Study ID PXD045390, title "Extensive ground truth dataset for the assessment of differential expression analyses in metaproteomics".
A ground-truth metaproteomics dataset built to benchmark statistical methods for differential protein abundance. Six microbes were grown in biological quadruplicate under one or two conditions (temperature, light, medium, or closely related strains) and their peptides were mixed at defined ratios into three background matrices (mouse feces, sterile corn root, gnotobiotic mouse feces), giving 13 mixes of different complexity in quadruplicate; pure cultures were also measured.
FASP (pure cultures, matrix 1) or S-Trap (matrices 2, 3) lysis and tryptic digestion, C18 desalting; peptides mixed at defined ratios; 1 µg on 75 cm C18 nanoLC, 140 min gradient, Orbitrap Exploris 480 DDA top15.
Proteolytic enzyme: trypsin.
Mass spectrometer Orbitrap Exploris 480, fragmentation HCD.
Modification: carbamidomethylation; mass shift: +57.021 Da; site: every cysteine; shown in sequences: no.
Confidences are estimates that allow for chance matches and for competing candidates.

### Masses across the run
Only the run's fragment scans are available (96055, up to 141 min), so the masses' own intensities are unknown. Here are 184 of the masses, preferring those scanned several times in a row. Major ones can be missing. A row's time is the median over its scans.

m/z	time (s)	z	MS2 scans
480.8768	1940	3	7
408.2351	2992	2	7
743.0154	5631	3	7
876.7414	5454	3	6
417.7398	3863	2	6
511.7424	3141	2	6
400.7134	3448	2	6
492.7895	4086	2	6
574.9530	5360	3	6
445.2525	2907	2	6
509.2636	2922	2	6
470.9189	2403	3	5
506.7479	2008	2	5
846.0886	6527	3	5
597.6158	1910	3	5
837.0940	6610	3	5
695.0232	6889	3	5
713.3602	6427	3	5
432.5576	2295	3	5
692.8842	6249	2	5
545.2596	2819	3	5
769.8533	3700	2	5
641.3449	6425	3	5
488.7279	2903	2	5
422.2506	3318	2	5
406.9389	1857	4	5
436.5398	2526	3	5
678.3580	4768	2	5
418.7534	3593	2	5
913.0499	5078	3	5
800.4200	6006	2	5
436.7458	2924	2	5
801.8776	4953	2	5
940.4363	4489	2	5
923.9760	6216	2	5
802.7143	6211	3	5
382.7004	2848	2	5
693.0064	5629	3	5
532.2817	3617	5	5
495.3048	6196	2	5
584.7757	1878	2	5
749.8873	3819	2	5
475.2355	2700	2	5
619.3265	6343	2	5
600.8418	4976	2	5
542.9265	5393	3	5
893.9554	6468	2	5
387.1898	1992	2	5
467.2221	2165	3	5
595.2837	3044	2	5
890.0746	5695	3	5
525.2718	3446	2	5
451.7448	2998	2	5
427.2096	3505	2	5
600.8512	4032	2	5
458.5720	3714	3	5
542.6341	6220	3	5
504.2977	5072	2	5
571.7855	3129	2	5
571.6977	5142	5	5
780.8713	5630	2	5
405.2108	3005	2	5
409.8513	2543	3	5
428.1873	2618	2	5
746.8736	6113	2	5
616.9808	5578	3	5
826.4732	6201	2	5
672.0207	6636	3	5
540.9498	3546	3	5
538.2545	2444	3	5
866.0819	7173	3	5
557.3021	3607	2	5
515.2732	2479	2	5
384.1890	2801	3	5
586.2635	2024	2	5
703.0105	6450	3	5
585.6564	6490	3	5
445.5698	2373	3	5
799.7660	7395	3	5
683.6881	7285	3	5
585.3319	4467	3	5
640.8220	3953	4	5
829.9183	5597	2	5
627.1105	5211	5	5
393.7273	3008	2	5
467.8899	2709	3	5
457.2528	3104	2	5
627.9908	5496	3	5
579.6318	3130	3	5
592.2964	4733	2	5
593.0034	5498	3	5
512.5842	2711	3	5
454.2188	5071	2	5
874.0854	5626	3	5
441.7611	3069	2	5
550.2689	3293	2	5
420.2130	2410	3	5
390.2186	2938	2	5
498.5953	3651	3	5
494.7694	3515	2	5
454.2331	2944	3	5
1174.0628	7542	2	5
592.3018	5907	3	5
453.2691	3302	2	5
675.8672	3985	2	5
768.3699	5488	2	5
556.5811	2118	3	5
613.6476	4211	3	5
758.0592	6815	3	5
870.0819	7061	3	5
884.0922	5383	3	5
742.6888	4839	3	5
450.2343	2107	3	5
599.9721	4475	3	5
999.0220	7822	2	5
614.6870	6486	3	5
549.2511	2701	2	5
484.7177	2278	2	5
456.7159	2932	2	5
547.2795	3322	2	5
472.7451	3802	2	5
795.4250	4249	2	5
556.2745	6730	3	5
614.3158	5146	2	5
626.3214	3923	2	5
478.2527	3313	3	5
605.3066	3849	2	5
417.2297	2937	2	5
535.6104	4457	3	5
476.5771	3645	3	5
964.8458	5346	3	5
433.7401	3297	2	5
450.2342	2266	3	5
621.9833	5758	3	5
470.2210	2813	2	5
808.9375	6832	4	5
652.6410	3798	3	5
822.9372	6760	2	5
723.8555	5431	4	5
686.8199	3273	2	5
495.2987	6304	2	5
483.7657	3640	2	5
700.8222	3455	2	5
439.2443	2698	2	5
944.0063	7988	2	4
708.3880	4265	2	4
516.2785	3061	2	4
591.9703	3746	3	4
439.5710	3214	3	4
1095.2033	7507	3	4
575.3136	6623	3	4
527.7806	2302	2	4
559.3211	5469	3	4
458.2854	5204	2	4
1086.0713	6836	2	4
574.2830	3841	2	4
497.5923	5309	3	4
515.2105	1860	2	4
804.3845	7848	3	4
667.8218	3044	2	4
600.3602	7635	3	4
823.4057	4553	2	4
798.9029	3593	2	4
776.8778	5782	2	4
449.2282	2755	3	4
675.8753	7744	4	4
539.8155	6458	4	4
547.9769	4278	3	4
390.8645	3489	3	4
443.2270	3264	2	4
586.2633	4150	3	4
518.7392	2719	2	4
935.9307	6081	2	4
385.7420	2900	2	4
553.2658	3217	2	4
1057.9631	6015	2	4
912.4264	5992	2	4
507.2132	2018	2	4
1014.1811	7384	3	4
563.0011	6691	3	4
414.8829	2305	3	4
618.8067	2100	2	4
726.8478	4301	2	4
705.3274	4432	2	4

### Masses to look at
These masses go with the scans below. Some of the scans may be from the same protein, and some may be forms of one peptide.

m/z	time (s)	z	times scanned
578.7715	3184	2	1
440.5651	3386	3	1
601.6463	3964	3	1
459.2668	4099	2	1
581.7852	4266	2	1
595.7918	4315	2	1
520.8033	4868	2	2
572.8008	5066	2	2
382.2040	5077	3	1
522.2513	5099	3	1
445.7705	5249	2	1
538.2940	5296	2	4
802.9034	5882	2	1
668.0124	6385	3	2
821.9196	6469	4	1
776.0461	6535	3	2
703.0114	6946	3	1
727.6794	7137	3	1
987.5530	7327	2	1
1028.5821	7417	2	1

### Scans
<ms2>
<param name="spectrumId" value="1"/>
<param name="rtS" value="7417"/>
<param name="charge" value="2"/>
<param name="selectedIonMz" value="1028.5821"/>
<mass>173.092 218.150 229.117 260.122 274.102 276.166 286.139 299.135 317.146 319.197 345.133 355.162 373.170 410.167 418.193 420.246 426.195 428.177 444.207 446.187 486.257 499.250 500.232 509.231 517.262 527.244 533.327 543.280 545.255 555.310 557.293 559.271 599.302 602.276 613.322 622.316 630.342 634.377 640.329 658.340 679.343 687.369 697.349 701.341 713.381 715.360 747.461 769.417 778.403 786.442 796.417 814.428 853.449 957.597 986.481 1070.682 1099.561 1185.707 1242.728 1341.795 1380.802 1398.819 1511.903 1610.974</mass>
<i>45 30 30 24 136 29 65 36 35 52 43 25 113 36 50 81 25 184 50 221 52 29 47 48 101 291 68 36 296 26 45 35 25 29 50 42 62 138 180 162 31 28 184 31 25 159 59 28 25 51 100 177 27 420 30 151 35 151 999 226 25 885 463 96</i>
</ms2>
Candidate sequences:
1. TASGEVLGVGDLPLLTLTTAK	99%
Ion assignments:
| m/z | ion |
|---|---|
| 218.150 | y2 |
| 319.197 | y3 |
| 420.246 | y4 |
| 533.327 | y5 |
| 634.377 | y6 |
| 747.461 | y7 |
| 957.597 | y9 |
| 1070.682 | y10 |
| 1185.707 | y11 |
| 1242.728 | y12 |
| 1341.795 | y13 |
| 1398.819 | y14 |
| 1511.903 | y15 |
| 1610.974 | y16 |
| 173.092 | b2 |
| 260.122 | b3 |
| 317.146 | b4 |
| 446.187 | b5 |
| 545.255 | b6 |
| 658.340 | b7 |
| 715.360 | b8 |
| 814.428 | b9 |
| 986.481 | b11 |
| 1099.561 | b12 |
| 1380.802 | y14-H2O |
| 299.135 | b4-H2O |
| 428.177 | b5-H2O |
| 527.244 | b6-H2O |
| 640.329 | b7-H2O |
| 697.349 | b8-H2O |
| 796.417 | b9-H2O |
| 853.449 | b10-H2O |
| 418.193 | a5 |
| 517.262 | a6 |
| 630.342 | a7 |
| 687.369 | a8 |
| 229.117 | internal EV |
| 274.102 | internal SGE |
| 286.139 | internal GEV |
| 373.170 | internal SGEV |

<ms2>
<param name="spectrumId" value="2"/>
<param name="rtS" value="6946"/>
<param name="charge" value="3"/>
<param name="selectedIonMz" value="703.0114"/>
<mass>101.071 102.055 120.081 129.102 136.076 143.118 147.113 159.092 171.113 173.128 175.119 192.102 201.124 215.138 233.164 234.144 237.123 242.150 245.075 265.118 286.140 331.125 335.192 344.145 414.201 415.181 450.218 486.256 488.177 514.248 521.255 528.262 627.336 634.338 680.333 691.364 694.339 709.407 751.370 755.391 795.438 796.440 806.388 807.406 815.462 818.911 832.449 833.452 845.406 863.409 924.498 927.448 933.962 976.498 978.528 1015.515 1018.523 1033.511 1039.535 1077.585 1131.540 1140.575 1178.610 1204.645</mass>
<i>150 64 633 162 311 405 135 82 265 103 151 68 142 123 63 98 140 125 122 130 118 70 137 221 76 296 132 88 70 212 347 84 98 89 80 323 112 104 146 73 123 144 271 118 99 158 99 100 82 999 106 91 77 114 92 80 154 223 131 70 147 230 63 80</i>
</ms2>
Candidate sequences:
1. AVDEVLQGDFGLGDGLADTSK	99%
Ion assignments:
| m/z | ion |
|---|---|
| 147.113 | y1 |
| 234.144 | y2 |
| 335.192 | y3 |
| 450.218 | y4 |
| 521.255 | y5 |
| 634.338 | y6 |
| 691.364 | y7 |
| 806.388 | y8 |
| 863.409 | y9 |
| 976.498 | y10 |
| 1033.511 | y11 |
| 171.113 | b2 |
| 286.140 | b3 |
| 415.181 | b4 |
| 514.248 | b5 |
| 627.336 | b6 |
| 755.391 | b7 |
| 927.448 | b9 |
| 1131.540 | b11 |
| 129.102 | y1-H2O |
| 159.092 | y3-H2O++ |
| 845.406 | y9-H2O |
| 1015.515 | y11-H2O |
| 143.118 | a2 |
| 486.256 | a5 |
| 242.150 | internal LQ |
| 245.075 | internal DE |
| 344.145 | internal VDE |
| 414.201 | internal LQGD |
| 101.071 | Q immonium |
| 102.055 | E immonium |
| 120.081 | F immonium |

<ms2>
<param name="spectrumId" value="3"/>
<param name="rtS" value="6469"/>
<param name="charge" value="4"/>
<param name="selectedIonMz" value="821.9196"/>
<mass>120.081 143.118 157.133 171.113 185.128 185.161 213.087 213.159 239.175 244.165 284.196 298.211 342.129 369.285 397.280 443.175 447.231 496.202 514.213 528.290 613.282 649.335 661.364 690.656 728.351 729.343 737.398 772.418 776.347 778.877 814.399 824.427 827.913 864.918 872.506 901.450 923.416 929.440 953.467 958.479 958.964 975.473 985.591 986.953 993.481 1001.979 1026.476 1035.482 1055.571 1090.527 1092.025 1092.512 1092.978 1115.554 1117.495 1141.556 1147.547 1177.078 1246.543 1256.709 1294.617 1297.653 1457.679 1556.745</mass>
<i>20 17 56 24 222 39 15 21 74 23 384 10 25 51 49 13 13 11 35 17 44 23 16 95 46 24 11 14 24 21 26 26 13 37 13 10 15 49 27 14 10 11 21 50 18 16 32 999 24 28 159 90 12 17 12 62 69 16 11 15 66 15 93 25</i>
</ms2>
Candidate sequences:
1. TGAATEHSYRPALEGLFNSLNPSVTAINEPK	60%
Ion assignments:
| m/z | ion |
|---|---|
| 244.165 | y2 |
| 772.418 | y7 |
| 1055.571 | y10 |
| 528.290 | y10++ |
| 827.913 | b16++ |
| 901.450 | b17++ |
| 958.479 | b18++ |
| 1001.979 | b19++ |
| 1115.554 | b21++ |
| 613.282 | b12-NH3++ |
| 993.481 | b19-NH3++ |
| 120.081 | F immonium |

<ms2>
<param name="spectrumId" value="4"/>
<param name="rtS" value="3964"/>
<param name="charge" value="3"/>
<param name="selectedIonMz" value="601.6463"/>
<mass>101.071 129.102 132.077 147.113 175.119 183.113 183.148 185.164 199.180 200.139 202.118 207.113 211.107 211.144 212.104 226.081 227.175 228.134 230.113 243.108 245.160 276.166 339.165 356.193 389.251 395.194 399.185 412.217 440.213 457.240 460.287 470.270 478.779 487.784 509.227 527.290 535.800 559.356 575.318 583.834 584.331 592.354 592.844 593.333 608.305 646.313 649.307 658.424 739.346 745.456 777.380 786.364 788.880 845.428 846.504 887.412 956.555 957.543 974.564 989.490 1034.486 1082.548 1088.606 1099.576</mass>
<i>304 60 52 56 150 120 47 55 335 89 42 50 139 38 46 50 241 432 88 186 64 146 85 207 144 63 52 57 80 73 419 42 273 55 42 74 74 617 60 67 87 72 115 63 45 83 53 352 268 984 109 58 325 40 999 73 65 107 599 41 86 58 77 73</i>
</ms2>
Candidate sequences:
1. LLVGESGIFTHADCKR	99%
Ion assignments:
| m/z | ion |
|---|---|
| 175.119 | y1 |
| 649.307 | y5 |
| 786.364 | y6 |
| 887.412 | y7 |
| 1034.486 | y8 |
| 646.313 | y11++ |
| 739.346 | y13++ |
| 788.880 | y14++ |
| 845.428 | y15++ |
| 227.175 | b2 |
| 509.227 | y8-NH3++ |
| 199.180 | a2 |
Apparently also in the isolation window: LNQTSVVALTR/2 at m/z 601.35, with b2 228.134, y2 276.166, b3 356.193, y3 389.251, b4 457.240, y4 460.287, y5 559.356, y6 658.424, y7 745.456, y8 846.504, y9 974.564, y10 1088.606

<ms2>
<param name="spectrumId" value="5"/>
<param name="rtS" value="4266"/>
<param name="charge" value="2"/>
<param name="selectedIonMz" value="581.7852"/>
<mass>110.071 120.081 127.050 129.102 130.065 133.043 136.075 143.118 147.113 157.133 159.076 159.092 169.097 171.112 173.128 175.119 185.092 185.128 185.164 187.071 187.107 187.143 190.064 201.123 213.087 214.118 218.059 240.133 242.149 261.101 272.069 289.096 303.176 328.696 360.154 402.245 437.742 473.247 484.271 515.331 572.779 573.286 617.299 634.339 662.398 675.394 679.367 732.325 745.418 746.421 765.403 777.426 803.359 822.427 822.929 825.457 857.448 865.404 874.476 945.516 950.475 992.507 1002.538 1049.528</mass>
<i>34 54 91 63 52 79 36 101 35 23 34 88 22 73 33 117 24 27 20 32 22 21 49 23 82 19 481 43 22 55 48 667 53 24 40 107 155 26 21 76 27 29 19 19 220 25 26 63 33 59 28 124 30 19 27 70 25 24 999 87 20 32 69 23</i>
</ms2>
Candidate sequences:
1. CGAPDFIVQR	99%
Ion assignments:
| m/z | ion |
|---|---|
| 175.119 | y1 |
| 303.176 | y2 |
| 402.245 | y3 |
| 515.331 | y4 |
| 662.398 | y5 |
| 777.426 | y6 |
| 874.476 | y7 |
| 437.742 | y7++ |
| 945.516 | y8 |
| 1002.538 | y9 |
| 218.059 | b2 |
| 289.096 | b3 |
| 857.448 | y7-NH3 |
| 133.043 | a1 |
| 190.064 | a2 |
| 261.101 | a3 |
| 572.779 | p-H2O++ |
| 169.097 | internal AP |
| 185.092 | internal PD-CO |
| 213.087 | internal PD |
| 360.154 | internal PDF |
| 120.081 | F immonium |
| 573.286 | p-H2O++ isotope |

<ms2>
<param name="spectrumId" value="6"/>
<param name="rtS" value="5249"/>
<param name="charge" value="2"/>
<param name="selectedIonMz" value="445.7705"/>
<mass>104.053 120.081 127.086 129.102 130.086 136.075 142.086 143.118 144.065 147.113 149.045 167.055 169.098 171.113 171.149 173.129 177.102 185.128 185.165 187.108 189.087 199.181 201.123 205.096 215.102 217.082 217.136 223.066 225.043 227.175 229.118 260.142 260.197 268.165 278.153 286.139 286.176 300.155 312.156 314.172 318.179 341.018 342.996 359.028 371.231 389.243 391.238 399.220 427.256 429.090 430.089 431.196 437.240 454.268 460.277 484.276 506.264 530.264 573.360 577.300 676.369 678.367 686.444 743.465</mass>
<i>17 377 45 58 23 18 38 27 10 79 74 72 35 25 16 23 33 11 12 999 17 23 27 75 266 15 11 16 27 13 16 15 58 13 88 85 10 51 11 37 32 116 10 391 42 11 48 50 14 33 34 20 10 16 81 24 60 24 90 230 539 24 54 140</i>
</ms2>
Candidate sequences:
1. FGLIAEIK	99%
Ion assignments:
| m/z | ion |
|---|---|
| 147.113 | y1 |
| 260.197 | y2 |
| 389.243 | y3 |
| 460.277 | y4 |
| 573.360 | y5 |
| 686.444 | y6 |
| 743.465 | y7 |
| 205.096 | b2 |
| 318.179 | b3 |
| 129.102 | y1-H2O |
| 130.086 | y1-NH3 |
| 371.231 | y3-H2O |
| 177.102 | a2 |
| 427.256 | internal LIAE |
| 120.081 | F immonium |
Apparently also in the isolation window: DVVADLMK/2 at m/z 445.74, with b2 215.102, y2 278.153, b3 314.172, y3 391.238, y4 506.264, y5 577.300, y6 676.369

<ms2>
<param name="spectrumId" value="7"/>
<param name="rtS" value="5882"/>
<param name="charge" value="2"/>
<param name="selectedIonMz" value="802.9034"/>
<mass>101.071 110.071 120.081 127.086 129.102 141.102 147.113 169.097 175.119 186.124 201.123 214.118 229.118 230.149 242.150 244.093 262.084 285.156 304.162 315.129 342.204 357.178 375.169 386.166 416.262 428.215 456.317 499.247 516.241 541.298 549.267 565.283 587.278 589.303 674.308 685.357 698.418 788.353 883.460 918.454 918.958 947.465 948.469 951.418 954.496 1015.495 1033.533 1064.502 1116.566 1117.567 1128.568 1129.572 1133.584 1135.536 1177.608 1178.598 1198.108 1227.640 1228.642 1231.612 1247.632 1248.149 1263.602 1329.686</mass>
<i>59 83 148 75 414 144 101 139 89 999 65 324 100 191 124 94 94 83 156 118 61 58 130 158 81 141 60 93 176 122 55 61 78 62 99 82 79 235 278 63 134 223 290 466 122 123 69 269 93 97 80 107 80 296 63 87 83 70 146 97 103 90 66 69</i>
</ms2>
Candidate sequences:
1. LDLQALYNSAPDER	99%
Ion assignments:
| m/z | ion |
|---|---|
| 175.119 | y1 |
| 304.162 | y2 |
| 516.241 | y4 |
| 587.278 | y5 |
| 674.308 | y6 |
| 788.353 | y7 |
| 951.418 | y8 |
| 1064.502 | y9 |
| 1135.536 | y10 |
| 1263.602 | y11 |
| 229.118 | b2 |
| 342.204 | b3 |
| 541.298 | b5 |
| 386.166 | y7-NH3++ |
| 201.123 | a2 |
| 357.178 | internal DLQ |
| 428.215 | internal DLQA |
| 101.071 | Q immonium |
Apparently also in the isolation window: NVAGDAAIVESITKPGAEIHNYAPTPGDIQR/4 at m/z 801.91, with b2 214.118, b3 285.156, y3 416.262, y8 883.460, y9 954.496, y10 1117.567, y11 1231.612

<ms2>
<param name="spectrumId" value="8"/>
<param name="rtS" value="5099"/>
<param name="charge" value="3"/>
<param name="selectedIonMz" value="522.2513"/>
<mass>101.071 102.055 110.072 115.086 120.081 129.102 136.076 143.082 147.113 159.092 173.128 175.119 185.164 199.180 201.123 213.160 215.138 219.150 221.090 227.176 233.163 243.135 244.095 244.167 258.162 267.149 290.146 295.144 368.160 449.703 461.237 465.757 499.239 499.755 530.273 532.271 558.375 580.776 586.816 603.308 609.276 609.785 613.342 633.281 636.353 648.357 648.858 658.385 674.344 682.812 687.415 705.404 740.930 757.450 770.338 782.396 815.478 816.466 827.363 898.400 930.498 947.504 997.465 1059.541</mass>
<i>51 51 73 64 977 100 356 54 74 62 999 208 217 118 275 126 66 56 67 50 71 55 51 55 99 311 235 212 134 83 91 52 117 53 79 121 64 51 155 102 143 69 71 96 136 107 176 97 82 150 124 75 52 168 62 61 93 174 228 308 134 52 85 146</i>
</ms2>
Candidate sequences:
1. SLFGYVAGHDLDDR	99%
Ion assignments:
| m/z | ion |
|---|---|
| 175.119 | y1 |
| 290.146 | y2 |
| 633.281 | y5 |
| 770.338 | y6 |
| 827.363 | y7 |
| 898.400 | y8 |
| 449.703 | y8++ |
| 997.465 | y9 |
| 499.239 | y9++ |
| 580.776 | y10++ |
| 609.276 | y11++ |
| 682.812 | y12++ |
| 201.123 | b2 |
| 173.128 | a2 |
| 221.090 | internal GY |
| 368.160 | internal FGY |
| 110.072 | H immonium |
| 120.081 | F immonium |
| 136.076 | Y immonium |
Apparently also in the isolation window: FFVLEDQEAALKR/3 at m/z 522.61, with b2 295.144, y5 558.375, y6 687.415, y7 815.478, y8 930.498, y9 1059.541

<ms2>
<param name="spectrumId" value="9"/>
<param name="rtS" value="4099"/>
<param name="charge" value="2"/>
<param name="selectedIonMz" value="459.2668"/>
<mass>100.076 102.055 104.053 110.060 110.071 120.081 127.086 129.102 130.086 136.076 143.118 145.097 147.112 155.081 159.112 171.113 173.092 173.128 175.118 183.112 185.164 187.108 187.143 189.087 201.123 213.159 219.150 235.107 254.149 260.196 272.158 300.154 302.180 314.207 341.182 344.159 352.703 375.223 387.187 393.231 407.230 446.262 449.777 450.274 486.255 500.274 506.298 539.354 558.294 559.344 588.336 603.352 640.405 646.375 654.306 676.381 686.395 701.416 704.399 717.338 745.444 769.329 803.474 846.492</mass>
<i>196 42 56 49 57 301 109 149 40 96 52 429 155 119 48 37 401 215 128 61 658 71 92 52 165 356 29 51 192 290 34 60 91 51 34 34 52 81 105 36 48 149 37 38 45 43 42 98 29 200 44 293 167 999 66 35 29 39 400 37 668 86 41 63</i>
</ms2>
Candidate sequences:
1. ATVSLADLK	70%
2. ATVSIADLK	25%
Ion assignments, taking the likeliest candidate:
| m/z | ion |
|---|---|
| 147.112 | y1 |
| 260.196 | y2 |
| 375.223 | y3 |
| 446.262 | y4 |
| 559.344 | y5 |
| 646.375 | y6 |
| 745.444 | y7 |
| 846.492 | y8 |
| 173.092 | b2 |
| 272.158 | b3 |
| 129.102 | y1-H2O |
| 130.086 | y1-NH3 |
| 155.081 | b2-H2O |
| 254.149 | b3-H2O |
| 341.182 | b4-H2O |
| 145.097 | a2 |
| 159.112 | internal VS-CO |
| 173.128 | internal TV-CO |
| 183.112 | internal TV-H2O |
| 187.108 | internal VS |
| 201.123 | internal TV |
| 300.154 | internal LAD |
| 387.187 | internal SLAD |
Apparently also in the isolation window: LVTPVM[Oxidation]LK/2 at m/z 458.78, with b2 213.159, b3 314.207, y3 407.230, y4 506.298, y5 603.352, y6 704.399

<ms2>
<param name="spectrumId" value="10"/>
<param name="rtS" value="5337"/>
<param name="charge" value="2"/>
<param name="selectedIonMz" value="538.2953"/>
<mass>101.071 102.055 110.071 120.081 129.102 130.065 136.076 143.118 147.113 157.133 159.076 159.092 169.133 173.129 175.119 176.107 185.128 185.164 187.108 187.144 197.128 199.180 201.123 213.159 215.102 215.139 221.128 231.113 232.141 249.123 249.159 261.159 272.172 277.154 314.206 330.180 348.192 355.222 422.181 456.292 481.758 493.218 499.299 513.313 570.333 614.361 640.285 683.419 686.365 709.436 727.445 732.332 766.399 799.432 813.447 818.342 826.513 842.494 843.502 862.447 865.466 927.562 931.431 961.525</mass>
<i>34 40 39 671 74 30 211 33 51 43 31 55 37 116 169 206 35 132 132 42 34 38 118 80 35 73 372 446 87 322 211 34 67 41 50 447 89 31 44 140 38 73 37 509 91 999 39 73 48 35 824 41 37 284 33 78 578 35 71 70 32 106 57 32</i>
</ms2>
Candidate sequences: no reliable match
A peptide near this m/z would explain some peaks: FTVLTGPLAR/2 at m/z 537.82, with y1 175.119, b2 249.123, b3 348.192, y4 456.292, y5 513.313, y6 614.361, y7 727.445, y8 826.513, y9 927.562

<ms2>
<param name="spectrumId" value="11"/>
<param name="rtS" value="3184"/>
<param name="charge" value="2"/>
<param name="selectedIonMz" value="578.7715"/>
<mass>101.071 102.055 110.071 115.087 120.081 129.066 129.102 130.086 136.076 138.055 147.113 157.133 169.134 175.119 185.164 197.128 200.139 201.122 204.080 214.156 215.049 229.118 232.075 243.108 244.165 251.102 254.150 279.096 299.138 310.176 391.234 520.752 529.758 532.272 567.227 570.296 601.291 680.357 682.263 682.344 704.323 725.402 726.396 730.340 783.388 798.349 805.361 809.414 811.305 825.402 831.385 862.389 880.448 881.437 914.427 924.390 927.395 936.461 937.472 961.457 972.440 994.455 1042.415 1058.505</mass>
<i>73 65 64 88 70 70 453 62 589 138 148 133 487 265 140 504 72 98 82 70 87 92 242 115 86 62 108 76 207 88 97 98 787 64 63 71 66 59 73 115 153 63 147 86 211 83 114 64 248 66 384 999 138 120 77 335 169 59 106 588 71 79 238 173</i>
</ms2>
Candidate sequences:
1. AGNMTGLSDYK	85%
Ion assignments:
| m/z | ion |
|---|---|
| 147.113 | y1 |
| 310.176 | y2 |
| 682.344 | y6 |
| 783.388 | y7 |
| 914.427 | y8 |
| 129.066 | b2 |
| 243.108 | b3 |
| 129.102 | y1-H2O |
| 130.086 | y1-NH3 |
| 101.071 | a2 |
| 136.076 | Y immonium |

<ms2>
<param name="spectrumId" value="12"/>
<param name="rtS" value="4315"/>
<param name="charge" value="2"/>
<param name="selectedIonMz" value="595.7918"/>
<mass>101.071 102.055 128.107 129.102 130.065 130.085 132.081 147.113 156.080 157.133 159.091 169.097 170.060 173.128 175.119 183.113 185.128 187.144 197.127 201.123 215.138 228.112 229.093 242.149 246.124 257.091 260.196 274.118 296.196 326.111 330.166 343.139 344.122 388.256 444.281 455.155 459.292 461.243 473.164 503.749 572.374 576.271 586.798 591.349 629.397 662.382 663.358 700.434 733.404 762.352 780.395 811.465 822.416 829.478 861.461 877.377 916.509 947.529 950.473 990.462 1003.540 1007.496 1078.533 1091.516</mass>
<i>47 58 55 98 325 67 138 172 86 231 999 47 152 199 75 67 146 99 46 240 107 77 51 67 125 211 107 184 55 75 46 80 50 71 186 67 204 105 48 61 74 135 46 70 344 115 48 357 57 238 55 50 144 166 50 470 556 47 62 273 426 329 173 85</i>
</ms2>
Candidate sequences:
1. VTIDWDTGQR	99%
Ion assignments:
| m/z | ion |
|---|---|
| 175.119 | y1 |
| 461.243 | y4 |
| 576.271 | y5 |
| 762.352 | y6 |
| 877.377 | y7 |
| 990.462 | y8 |
| 1091.516 | y9 |
| 201.123 | b2 |
| 183.113 | b2-H2O |
| 296.196 | b3-H2O |
| 173.128 | a2 |
| 330.166 | internal TID |
| 101.071 | Q immonium |
| 159.091 | W immonium |
Apparently also in the isolation window: WSSEAGLAQLK/2 at m/z 595.31, with y1 147.113, y2 260.196, b2 274.118, y3 388.256, y4 459.292, y5 572.374, y6 629.397, y7 700.434, y8 829.478, y9 916.509, y10 1003.540

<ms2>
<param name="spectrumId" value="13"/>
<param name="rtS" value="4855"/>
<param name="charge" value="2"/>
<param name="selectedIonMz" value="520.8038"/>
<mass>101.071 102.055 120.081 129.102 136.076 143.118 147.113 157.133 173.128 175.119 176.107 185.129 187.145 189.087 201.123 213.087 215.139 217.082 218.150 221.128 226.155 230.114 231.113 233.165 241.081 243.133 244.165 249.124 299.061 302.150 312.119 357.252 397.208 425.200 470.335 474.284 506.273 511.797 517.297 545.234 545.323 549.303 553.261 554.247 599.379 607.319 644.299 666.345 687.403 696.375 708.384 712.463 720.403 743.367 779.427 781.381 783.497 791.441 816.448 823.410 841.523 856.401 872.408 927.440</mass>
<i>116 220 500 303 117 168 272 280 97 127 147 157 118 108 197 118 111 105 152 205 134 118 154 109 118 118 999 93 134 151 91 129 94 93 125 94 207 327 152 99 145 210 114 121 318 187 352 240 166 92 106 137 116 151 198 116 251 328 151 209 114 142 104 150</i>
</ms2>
Candidate sequences:
1. QEALELLPK	99%
Ion assignments:
| m/z | ion |
|---|---|
| 147.113 | y1 |
| 244.165 | y2 |
| 357.252 | y3 |
| 470.335 | y4 |
| 599.379 | y5 |
| 712.463 | y6 |
| 783.497 | y7 |
| 129.102 | y1-H2O |
| 226.155 | y2-H2O |
| 241.081 | b2-NH3 |
| 312.119 | b3-NH3 |
| 425.200 | b4-NH3 |
| 553.261 | b5-H2O |
| 554.247 | b5-NH3 |
| 666.345 | b6-H2O |
| 779.427 | b7-H2O |
| 101.071 | a1 |
| 230.114 | a2 |
| 511.797 | p-H2O++ |
| 102.055 | E immonium |
Apparently also in the isolation window: TGDRDVVEAVEAVAK/3 at m/z 520.27, with y2 218.150, y5 517.297, b5 545.234, b6 644.299, y7 687.403, b7 743.367, y8 816.448, b8 872.408

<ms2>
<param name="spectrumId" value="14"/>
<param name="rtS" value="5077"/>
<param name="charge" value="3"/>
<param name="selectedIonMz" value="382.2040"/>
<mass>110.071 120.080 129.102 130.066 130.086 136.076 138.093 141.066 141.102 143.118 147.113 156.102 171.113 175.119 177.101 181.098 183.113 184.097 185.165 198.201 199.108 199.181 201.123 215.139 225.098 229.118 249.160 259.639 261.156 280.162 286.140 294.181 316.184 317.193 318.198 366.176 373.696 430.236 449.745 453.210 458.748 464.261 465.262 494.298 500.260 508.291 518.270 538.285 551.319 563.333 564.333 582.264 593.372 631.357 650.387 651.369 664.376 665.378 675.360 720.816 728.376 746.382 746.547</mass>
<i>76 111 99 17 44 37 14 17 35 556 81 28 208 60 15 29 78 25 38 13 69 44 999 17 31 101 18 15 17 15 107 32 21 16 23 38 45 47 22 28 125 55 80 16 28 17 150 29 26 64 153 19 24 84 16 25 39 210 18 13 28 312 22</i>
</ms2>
Candidate sequences:
1. DLGLDIHSFK	99%
Ion assignments:
| m/z | ion |
|---|---|
| 147.113 | y1 |
| 294.181 | y2 |
| 518.270 | y4 |
| 259.639 | y4++ |
| 631.357 | y5 |
| 316.184 | y5++ |
| 746.382 | y6 |
| 373.696 | y6++ |
| 430.236 | y7++ |
| 458.748 | y8++ |
| 229.118 | b2 |
| 286.140 | b3 |
| 129.102 | y1-H2O |
| 130.086 | y1-NH3 |
| 500.260 | y4-H2O |
| 728.376 | y6-H2O |
| 449.745 | y8-H2O++ |
| 201.123 | a2 |
| 143.118 | internal LG-CO |
| 171.113 | internal LG |
| 225.098 | internal HS |
| 366.176 | internal DIH |
| 453.210 | internal DIHS |
| 110.071 | H immonium |
| 120.080 | F immonium |

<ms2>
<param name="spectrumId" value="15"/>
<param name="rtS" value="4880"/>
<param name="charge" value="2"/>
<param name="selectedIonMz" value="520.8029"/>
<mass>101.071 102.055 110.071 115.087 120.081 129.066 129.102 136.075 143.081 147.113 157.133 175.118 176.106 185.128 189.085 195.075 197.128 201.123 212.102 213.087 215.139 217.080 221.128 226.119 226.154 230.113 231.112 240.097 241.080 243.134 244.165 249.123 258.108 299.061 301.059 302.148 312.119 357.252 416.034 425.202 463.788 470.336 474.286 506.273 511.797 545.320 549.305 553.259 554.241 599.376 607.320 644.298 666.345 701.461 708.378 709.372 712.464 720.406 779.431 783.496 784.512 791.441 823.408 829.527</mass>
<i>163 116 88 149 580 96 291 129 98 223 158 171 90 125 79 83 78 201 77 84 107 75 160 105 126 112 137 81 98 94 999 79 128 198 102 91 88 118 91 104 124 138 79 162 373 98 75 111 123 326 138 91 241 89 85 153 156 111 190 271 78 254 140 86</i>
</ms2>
The same precursor as scan 13 and at about the same time. The peaks in common include scan 13's y1, y2, y3, y4, y5, y6 and y7.
Candidate sequences:
1. QEALELLPK	99%
Ion assignments:
| m/z | ion |
|---|---|
| 147.113 | y1 |
| 244.165 | y2 |
| 357.252 | y3 |
| 470.336 | y4 |
| 599.376 | y5 |
| 712.464 | y6 |
| 783.496 | y7 |
| 258.108 | b2 |
| 129.102 | y1-H2O |
| 226.154 | y2-H2O |
| 240.097 | b2-H2O |
| 241.080 | b2-NH3 |
| 312.119 | b3-NH3 |
| 425.202 | b4-NH3 |
| 553.259 | b5-H2O |
| 554.241 | b5-NH3 |
| 666.345 | b6-H2O |
| 779.431 | b7-H2O |
| 101.071 | a1 |
| 230.113 | a2 |
| 511.797 | p-H2O++ |
| 157.133 | internal AL-CO |
| 185.128 | internal AL |
| 215.139 | internal LE-CO |
| 243.134 | internal LE |
| 102.055 | E immonium |

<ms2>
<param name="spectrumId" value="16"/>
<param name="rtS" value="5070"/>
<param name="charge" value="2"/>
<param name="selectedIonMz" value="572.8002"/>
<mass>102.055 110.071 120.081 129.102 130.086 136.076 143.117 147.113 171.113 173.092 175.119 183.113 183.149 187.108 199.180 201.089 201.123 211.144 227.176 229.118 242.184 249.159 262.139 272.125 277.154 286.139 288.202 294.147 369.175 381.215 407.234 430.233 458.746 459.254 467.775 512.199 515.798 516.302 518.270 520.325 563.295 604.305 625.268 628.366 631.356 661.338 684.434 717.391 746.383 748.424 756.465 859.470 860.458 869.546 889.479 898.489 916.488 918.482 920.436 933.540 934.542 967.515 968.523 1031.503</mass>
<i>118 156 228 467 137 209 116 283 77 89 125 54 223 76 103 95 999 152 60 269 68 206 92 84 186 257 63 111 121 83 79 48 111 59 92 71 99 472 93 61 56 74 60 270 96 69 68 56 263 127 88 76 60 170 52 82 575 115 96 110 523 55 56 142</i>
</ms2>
The same neutral mass as scan 14, at another charge and at about the same time. Shared peaks include that scan's b2, b3, y1, y4, y5, y6, y7++ and y8++.
Candidate sequences:
1. DLGLDIHSFK	99%
Ion assignments:
| m/z | ion |
|---|---|
| 147.113 | y1 |
| 381.215 | y3 |
| 518.270 | y4 |
| 631.356 | y5 |
| 746.383 | y6 |
| 859.470 | y7 |
| 430.233 | y7++ |
| 916.488 | y8 |
| 458.746 | y8++ |
| 229.118 | b2 |
| 286.139 | b3 |
| 129.102 | y1-H2O |
| 130.086 | y1-NH3 |
| 277.154 | y2-NH3 |
| 201.123 | a2 |
| 143.117 | internal LG-CO |
| 171.113 | internal LG |
| 110.071 | H immonium |
| 120.081 | F immonium |

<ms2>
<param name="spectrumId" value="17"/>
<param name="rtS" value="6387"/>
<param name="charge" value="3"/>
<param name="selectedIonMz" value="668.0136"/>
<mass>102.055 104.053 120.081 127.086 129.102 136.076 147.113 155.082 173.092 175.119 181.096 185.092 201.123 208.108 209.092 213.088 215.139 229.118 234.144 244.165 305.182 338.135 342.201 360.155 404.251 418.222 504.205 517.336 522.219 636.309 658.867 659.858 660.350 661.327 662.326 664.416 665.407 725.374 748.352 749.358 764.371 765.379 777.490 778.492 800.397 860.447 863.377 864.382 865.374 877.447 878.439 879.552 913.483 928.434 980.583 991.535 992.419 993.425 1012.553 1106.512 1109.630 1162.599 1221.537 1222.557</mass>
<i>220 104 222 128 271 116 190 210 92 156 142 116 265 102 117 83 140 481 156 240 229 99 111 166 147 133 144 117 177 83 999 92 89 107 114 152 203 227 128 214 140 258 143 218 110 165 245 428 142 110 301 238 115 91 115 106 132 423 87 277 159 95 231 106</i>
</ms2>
Candidate sequences:
1. IDVPGAADHETGAPRRDPK	30%
2. IDMILTELGYKPGAMPPR	25%
Ion assignments, taking the likeliest candidate:
| m/z | ion |
|---|---|
| 147.113 | y1 |
| 244.165 | y2 |
| 229.118 | b2 |
| 1106.512 | b11 |
| 129.102 | y1-H2O |
| 878.439 | y17-H2O++ |
| 201.123 | a2 |
| 102.055 | E immonium |
Apparently also in the isolation window: LDLEDSGWGWR/2 at m/z 667.31, with y1 175.119, b3 342.201, y3 418.222, y6 748.352, y7 863.377, y8 992.419

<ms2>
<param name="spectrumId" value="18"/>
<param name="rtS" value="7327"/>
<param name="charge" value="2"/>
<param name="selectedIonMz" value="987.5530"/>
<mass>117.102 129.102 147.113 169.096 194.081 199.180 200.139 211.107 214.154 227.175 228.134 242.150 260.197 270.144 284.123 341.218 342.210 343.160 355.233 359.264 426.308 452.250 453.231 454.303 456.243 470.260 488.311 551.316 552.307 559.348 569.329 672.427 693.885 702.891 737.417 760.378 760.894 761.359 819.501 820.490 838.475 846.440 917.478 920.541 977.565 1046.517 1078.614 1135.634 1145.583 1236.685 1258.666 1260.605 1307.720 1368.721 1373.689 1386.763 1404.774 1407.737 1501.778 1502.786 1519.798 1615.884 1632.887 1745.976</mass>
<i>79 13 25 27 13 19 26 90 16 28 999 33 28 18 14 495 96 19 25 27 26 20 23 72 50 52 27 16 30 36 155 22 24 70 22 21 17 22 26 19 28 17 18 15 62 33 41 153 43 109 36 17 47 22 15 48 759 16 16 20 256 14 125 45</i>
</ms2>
Candidate sequences:
1. VQILDPATGTGTFLAEVIK isolated at M+1	99%
Ion assignments:
| m/z | ion |
|---|---|
| 147.113 | y1 |
| 260.197 | y2 |
| 359.264 | y3 |
| 488.311 | y4 |
| 559.348 | y5 |
| 672.427 | y6 |
| 819.501 | y7 |
| 920.541 | y8 |
| 977.565 | y9 |
| 1078.614 | y10 |
| 1135.634 | y11 |
| 1236.685 | y12 |
| 1307.720 | y13 |
| 1404.774 | y14 |
| 702.891 | y14++ |
| 1519.798 | y15 |
| 1632.887 | y16 |
| 1745.976 | y17 |
| 228.134 | b2 |
| 341.218 | b3 |
| 454.303 | b4 |
| 569.329 | b5 |
| 737.417 | b7 |
| 129.102 | y1-H2O |
| 1386.763 | y14-H2O |
| 693.885 | y14-H2O++ |
| 1501.778 | y15-H2O |
| 211.107 | b2-NH3 |
| 551.316 | b5-H2O |
| 552.307 | b5-NH3 |
| 200.139 | a2 |
| 426.308 | a4 |
| 169.096 | internal PA |
| 199.180 | internal IL-CO |
| 214.154 | internal QI-CO |
| 227.175 | internal IL |
| 242.150 | internal QI |
| 270.144 | internal PAT |
| 284.123 | internal DPA |
| 355.233 | internal QIL |
| 470.260 | internal QILD |
| 1502.786 | y15-H2O isotope |

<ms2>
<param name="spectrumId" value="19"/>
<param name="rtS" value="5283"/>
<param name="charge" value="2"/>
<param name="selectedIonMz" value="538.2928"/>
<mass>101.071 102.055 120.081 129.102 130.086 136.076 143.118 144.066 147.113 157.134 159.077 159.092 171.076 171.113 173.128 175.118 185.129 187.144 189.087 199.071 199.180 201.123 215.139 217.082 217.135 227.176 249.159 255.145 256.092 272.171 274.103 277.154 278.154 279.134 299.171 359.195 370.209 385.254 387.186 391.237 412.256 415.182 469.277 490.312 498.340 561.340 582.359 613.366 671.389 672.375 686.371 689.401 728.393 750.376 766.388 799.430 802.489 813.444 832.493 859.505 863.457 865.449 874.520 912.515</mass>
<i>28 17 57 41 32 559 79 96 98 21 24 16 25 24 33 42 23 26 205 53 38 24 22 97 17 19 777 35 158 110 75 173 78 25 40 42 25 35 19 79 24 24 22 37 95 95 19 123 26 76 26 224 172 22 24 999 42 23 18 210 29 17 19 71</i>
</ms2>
Candidate sequences:
1. YIADDLIPR	99%
Ion assignments:
| m/z | ion |
|---|---|
| 175.118 | y1 |
| 272.171 | y2 |
| 385.254 | y3 |
| 498.340 | y4 |
| 613.366 | y5 |
| 728.393 | y6 |
| 799.430 | y7 |
| 912.515 | y8 |
| 277.154 | b2 |
| 255.145 | y2-NH3 |
| 249.159 | a2 |
| 157.134 | internal IA-CO |
| 185.129 | internal IA |
| 199.180 | internal LI-CO |
| 227.176 | internal LI |
| 415.182 | internal IADD |
| 136.076 | Y immonium |
Apparently also in the isolation window: DTGIQAVLMK/2 at m/z 538.29, with y1 147.113, b2 217.082, b3 274.103, y2 278.154, b4 387.186, y3 391.237, y5 561.340, y6 689.401, y7 802.489, y8 859.505

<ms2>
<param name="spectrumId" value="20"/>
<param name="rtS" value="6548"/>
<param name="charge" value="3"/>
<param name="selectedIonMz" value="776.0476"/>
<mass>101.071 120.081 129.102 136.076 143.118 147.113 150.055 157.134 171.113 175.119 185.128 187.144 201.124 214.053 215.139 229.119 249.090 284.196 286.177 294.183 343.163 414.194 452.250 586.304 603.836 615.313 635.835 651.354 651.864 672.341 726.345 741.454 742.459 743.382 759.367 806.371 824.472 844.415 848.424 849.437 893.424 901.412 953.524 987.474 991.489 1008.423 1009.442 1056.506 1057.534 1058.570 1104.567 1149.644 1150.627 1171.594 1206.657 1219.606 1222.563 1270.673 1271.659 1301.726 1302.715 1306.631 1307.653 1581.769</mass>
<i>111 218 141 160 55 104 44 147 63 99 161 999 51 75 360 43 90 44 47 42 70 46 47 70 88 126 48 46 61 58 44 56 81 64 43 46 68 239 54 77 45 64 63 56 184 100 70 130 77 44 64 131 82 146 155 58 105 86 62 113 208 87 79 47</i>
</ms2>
Candidate sequences:
1. TLADDKTFQSDLFTQYSAFK	99%
Ion assignments:
| m/z | ion |
|---|---|
| 147.113 | y1 |
| 294.183 | y2 |
| 452.250 | y4 |
| 615.313 | y5 |
| 743.382 | y6 |
| 844.415 | y7 |
| 991.489 | y8 |
| 1104.567 | y9 |
| 1219.606 | y10 |
| 1306.631 | y11 |
| 1581.769 | y13 |
| 1056.506 | y18++ |
| 215.139 | b2 |
| 286.177 | b3 |
| 1222.563 | b11 |
| 129.102 | y1-H2O |
| 726.345 | y6-NH3 |
| 414.194 | y7-NH3++ |
| 187.144 | a2 |
| 157.134 | internal LA-CO |
| 185.128 | internal LA |
| 201.124 | internal DL-CO |
| 229.119 | internal DL |
| 101.071 | Q immonium |
| 120.081 | F immonium |
| 136.076 | Y immonium |

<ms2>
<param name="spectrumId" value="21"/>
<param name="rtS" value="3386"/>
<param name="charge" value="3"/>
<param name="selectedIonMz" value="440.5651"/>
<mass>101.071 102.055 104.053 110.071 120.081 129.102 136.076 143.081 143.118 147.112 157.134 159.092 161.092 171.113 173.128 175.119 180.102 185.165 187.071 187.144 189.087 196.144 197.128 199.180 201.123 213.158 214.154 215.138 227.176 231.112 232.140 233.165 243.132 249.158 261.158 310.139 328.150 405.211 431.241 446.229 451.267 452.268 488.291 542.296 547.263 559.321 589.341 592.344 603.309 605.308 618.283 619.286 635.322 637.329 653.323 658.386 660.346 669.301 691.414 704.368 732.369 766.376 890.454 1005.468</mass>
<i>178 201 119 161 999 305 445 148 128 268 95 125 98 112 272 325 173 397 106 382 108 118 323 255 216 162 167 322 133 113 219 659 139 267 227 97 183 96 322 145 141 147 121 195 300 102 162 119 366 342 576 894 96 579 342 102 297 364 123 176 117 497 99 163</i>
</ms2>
Candidate sequences:
1. VTIDWDTGQRK isolated at M+1	90%
Ion assignments:
| m/z | ion |
|---|---|
| 147.112 | y1 |
| 488.291 | y4 |
| 589.341 | y5 |
| 704.368 | y6 |
| 890.454 | y7 |
| 1005.468 | y8 |
| 201.123 | b2 |
| 129.102 | y1-H2O |
| 173.128 | a2 |
| 101.071 | Q immonium |
| 159.092 | W immonium |

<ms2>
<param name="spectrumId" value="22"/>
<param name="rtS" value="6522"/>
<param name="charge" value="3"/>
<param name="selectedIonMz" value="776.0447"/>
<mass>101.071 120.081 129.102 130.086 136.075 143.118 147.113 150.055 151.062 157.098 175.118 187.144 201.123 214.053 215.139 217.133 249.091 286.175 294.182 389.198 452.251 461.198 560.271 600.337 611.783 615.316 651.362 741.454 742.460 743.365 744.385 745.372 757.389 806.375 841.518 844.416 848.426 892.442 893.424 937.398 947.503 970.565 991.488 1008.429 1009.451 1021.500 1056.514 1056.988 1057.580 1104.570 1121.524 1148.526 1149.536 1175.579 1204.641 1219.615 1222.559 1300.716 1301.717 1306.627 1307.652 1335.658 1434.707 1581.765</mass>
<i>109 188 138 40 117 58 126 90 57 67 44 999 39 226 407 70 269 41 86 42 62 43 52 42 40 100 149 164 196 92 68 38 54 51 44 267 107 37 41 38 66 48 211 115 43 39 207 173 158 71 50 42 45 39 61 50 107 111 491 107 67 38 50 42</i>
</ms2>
The same precursor as scan 20 and at about the same time. Shared peaks include scan 20's y6, y7, y8, y9, y10, y11, y13 and y18++.
Candidate sequences:
1. TLADDKTFQSDLFTQYSAFK	99%
Ion assignments:
| m/z | ion |
|---|---|
| 147.113 | y1 |
| 294.182 | y2 |
| 452.251 | y4 |
| 615.316 | y5 |
| 743.365 | y6 |
| 844.416 | y7 |
| 991.488 | y8 |
| 1104.570 | y9 |
| 1219.615 | y10 |
| 1306.627 | y11 |
| 1434.707 | y12 |
| 1581.765 | y13 |
| 1056.514 | y18++ |
| 215.139 | b2 |
| 286.175 | b3 |
| 745.372 | b7 |
| 892.442 | b8 |
| 1222.559 | b11 |
| 611.783 | b11++ |
| 1335.658 | b12 |
| 129.102 | y1-H2O |
| 130.086 | y1-NH3 |
| 187.144 | a2 |
| 1307.652 | a12 |
| 101.071 | Q immonium |
| 120.081 | F immonium |
| 136.075 | Y immonium |

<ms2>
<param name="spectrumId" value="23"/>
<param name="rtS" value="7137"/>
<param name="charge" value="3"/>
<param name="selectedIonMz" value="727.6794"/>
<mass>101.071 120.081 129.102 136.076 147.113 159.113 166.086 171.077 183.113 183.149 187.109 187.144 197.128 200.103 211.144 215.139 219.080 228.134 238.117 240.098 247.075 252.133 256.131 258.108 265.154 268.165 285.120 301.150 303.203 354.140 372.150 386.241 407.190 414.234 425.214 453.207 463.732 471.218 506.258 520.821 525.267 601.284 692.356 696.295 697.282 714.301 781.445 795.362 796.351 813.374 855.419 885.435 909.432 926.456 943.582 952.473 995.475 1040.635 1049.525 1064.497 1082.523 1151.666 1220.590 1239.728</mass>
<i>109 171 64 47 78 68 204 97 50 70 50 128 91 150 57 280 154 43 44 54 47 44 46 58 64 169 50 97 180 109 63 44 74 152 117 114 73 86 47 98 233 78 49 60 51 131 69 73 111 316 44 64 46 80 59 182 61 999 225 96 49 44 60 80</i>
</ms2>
Candidate sequences:
1. DMPIMCVIGNPPYSVASSNK isolated at M+1	90%
Ion assignments:
| m/z | ion |
|---|---|
| 147.113 | y1 |
| 506.258 | y5 |
| 692.356 | y7 |
| 855.419 | y8 |
| 952.473 | y9 |
| 1049.525 | y10 |
| 525.267 | y10++ |
| 1220.590 | y12 |
| 247.075 | b2 |
| 129.102 | y1-H2O |
| 166.086 | y3-NH3++ |
| 219.080 | a2 |
| 136.076 | Y immonium |

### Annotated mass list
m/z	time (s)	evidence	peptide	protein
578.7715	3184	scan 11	AGNMTGLSDYK	Glyoxylase (Q1MJJ8)
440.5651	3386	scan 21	VTIDWDTGQRK isolated at M+1	site-specific DNA-methyltransferase (adenine-specific) (Q1MA91)
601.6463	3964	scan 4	LLVGESGIFTHADCKR	trpC
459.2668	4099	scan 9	ATVSLADLK (I or L uncertain)	trpC
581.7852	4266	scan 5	CGAPDFIVQR	site-specific DNA-methyltransferase (adenine-specific) (Q1MA91)
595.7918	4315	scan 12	VTIDWDTGQR	site-specific DNA-methyltransferase (adenine-specific) (Q1MA91)
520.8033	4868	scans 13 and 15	QEALELLPK	site-specific DNA-methyltransferase (adenine-specific) (Q1MA91)
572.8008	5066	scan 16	DLGLDIHSFK	site-specific DNA-methyltransferase (adenine-specific) (Q1MA91)
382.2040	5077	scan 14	DLGLDIHSFK	site-specific DNA-methyltransferase (adenine-specific) (Q1MA91)
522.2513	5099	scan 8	SLFGYVAGHDLDDR	site-specific DNA-methyltransferase (adenine-specific) (Q1MA91)
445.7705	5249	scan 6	FGLIAEIK	trpC
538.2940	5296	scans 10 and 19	YIADDLIPR	site-specific DNA-methyltransferase (adenine-specific) (Q1MA91)
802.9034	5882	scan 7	LDLQALYNSAPDER	Glyoxylase (Q1MJJ8)
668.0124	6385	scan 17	IDVPGAADHETGAPRRDPK (only a guess)	-
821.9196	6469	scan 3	TGAATEHSYRPALEGLFNSLNPSVTAINEPK (uncertain)	site-specific DNA-methyltransferase (adenine-specific) (Q1MA91), if the peptide is right
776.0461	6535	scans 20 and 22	TLADDKTFQSDLFTQYSAFK	site-specific DNA-methyltransferase (adenine-specific) (Q1MA91)
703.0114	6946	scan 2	AVDEVLQGDFGLGDGLADTSK	site-specific DNA-methyltransferase (adenine-specific) (Q1MA91)
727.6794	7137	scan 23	DMPIMCVIGNPPYSVASSNK isolated at M+1	site-specific DNA-methyltransferase (adenine-specific) (Q1MA91)
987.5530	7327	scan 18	VQILDPATGTGTFLAEVIK isolated at M+1	site-specific DNA-methyltransferase (adenine-specific) (Q1MA91)
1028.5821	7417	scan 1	TASGEVLGVGDLPLLTLTTAK	Glyoxylase (Q1MJJ8)

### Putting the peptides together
- Scans 1, 7 and 11: 3 peptides of Glyoxylase (RL1365, Q1MJJ8, Rhizobium johnstonii). These scans cover residues 79-99, 186-199 and 267-277 of its 321 residues.
- Scans 2, 5, 8, 12, 13, 14, 15, 16, 18, 19, 20, 21, 22 and 23: 11 peptides of site-specific DNA-methyltransferase (adenine-specific) (RL4665, Q1MA91, Rhizobium johnstonii). These scans cover residues 50-59, 71-80, 175-194, 234-242, 249-262, 331-362, 385-403, 420-428 and 501-520 of its 1048 residues. Scan 3 may belong here too.
- Scans 4, 6 and 9: 3 peptides of Indole-3-glycerol phosphate synthase (trpC, Q1MGE1, Rhizobium johnstonii). These scans cover residues 21-29, 54-61 and 217-232 of its 270 residues.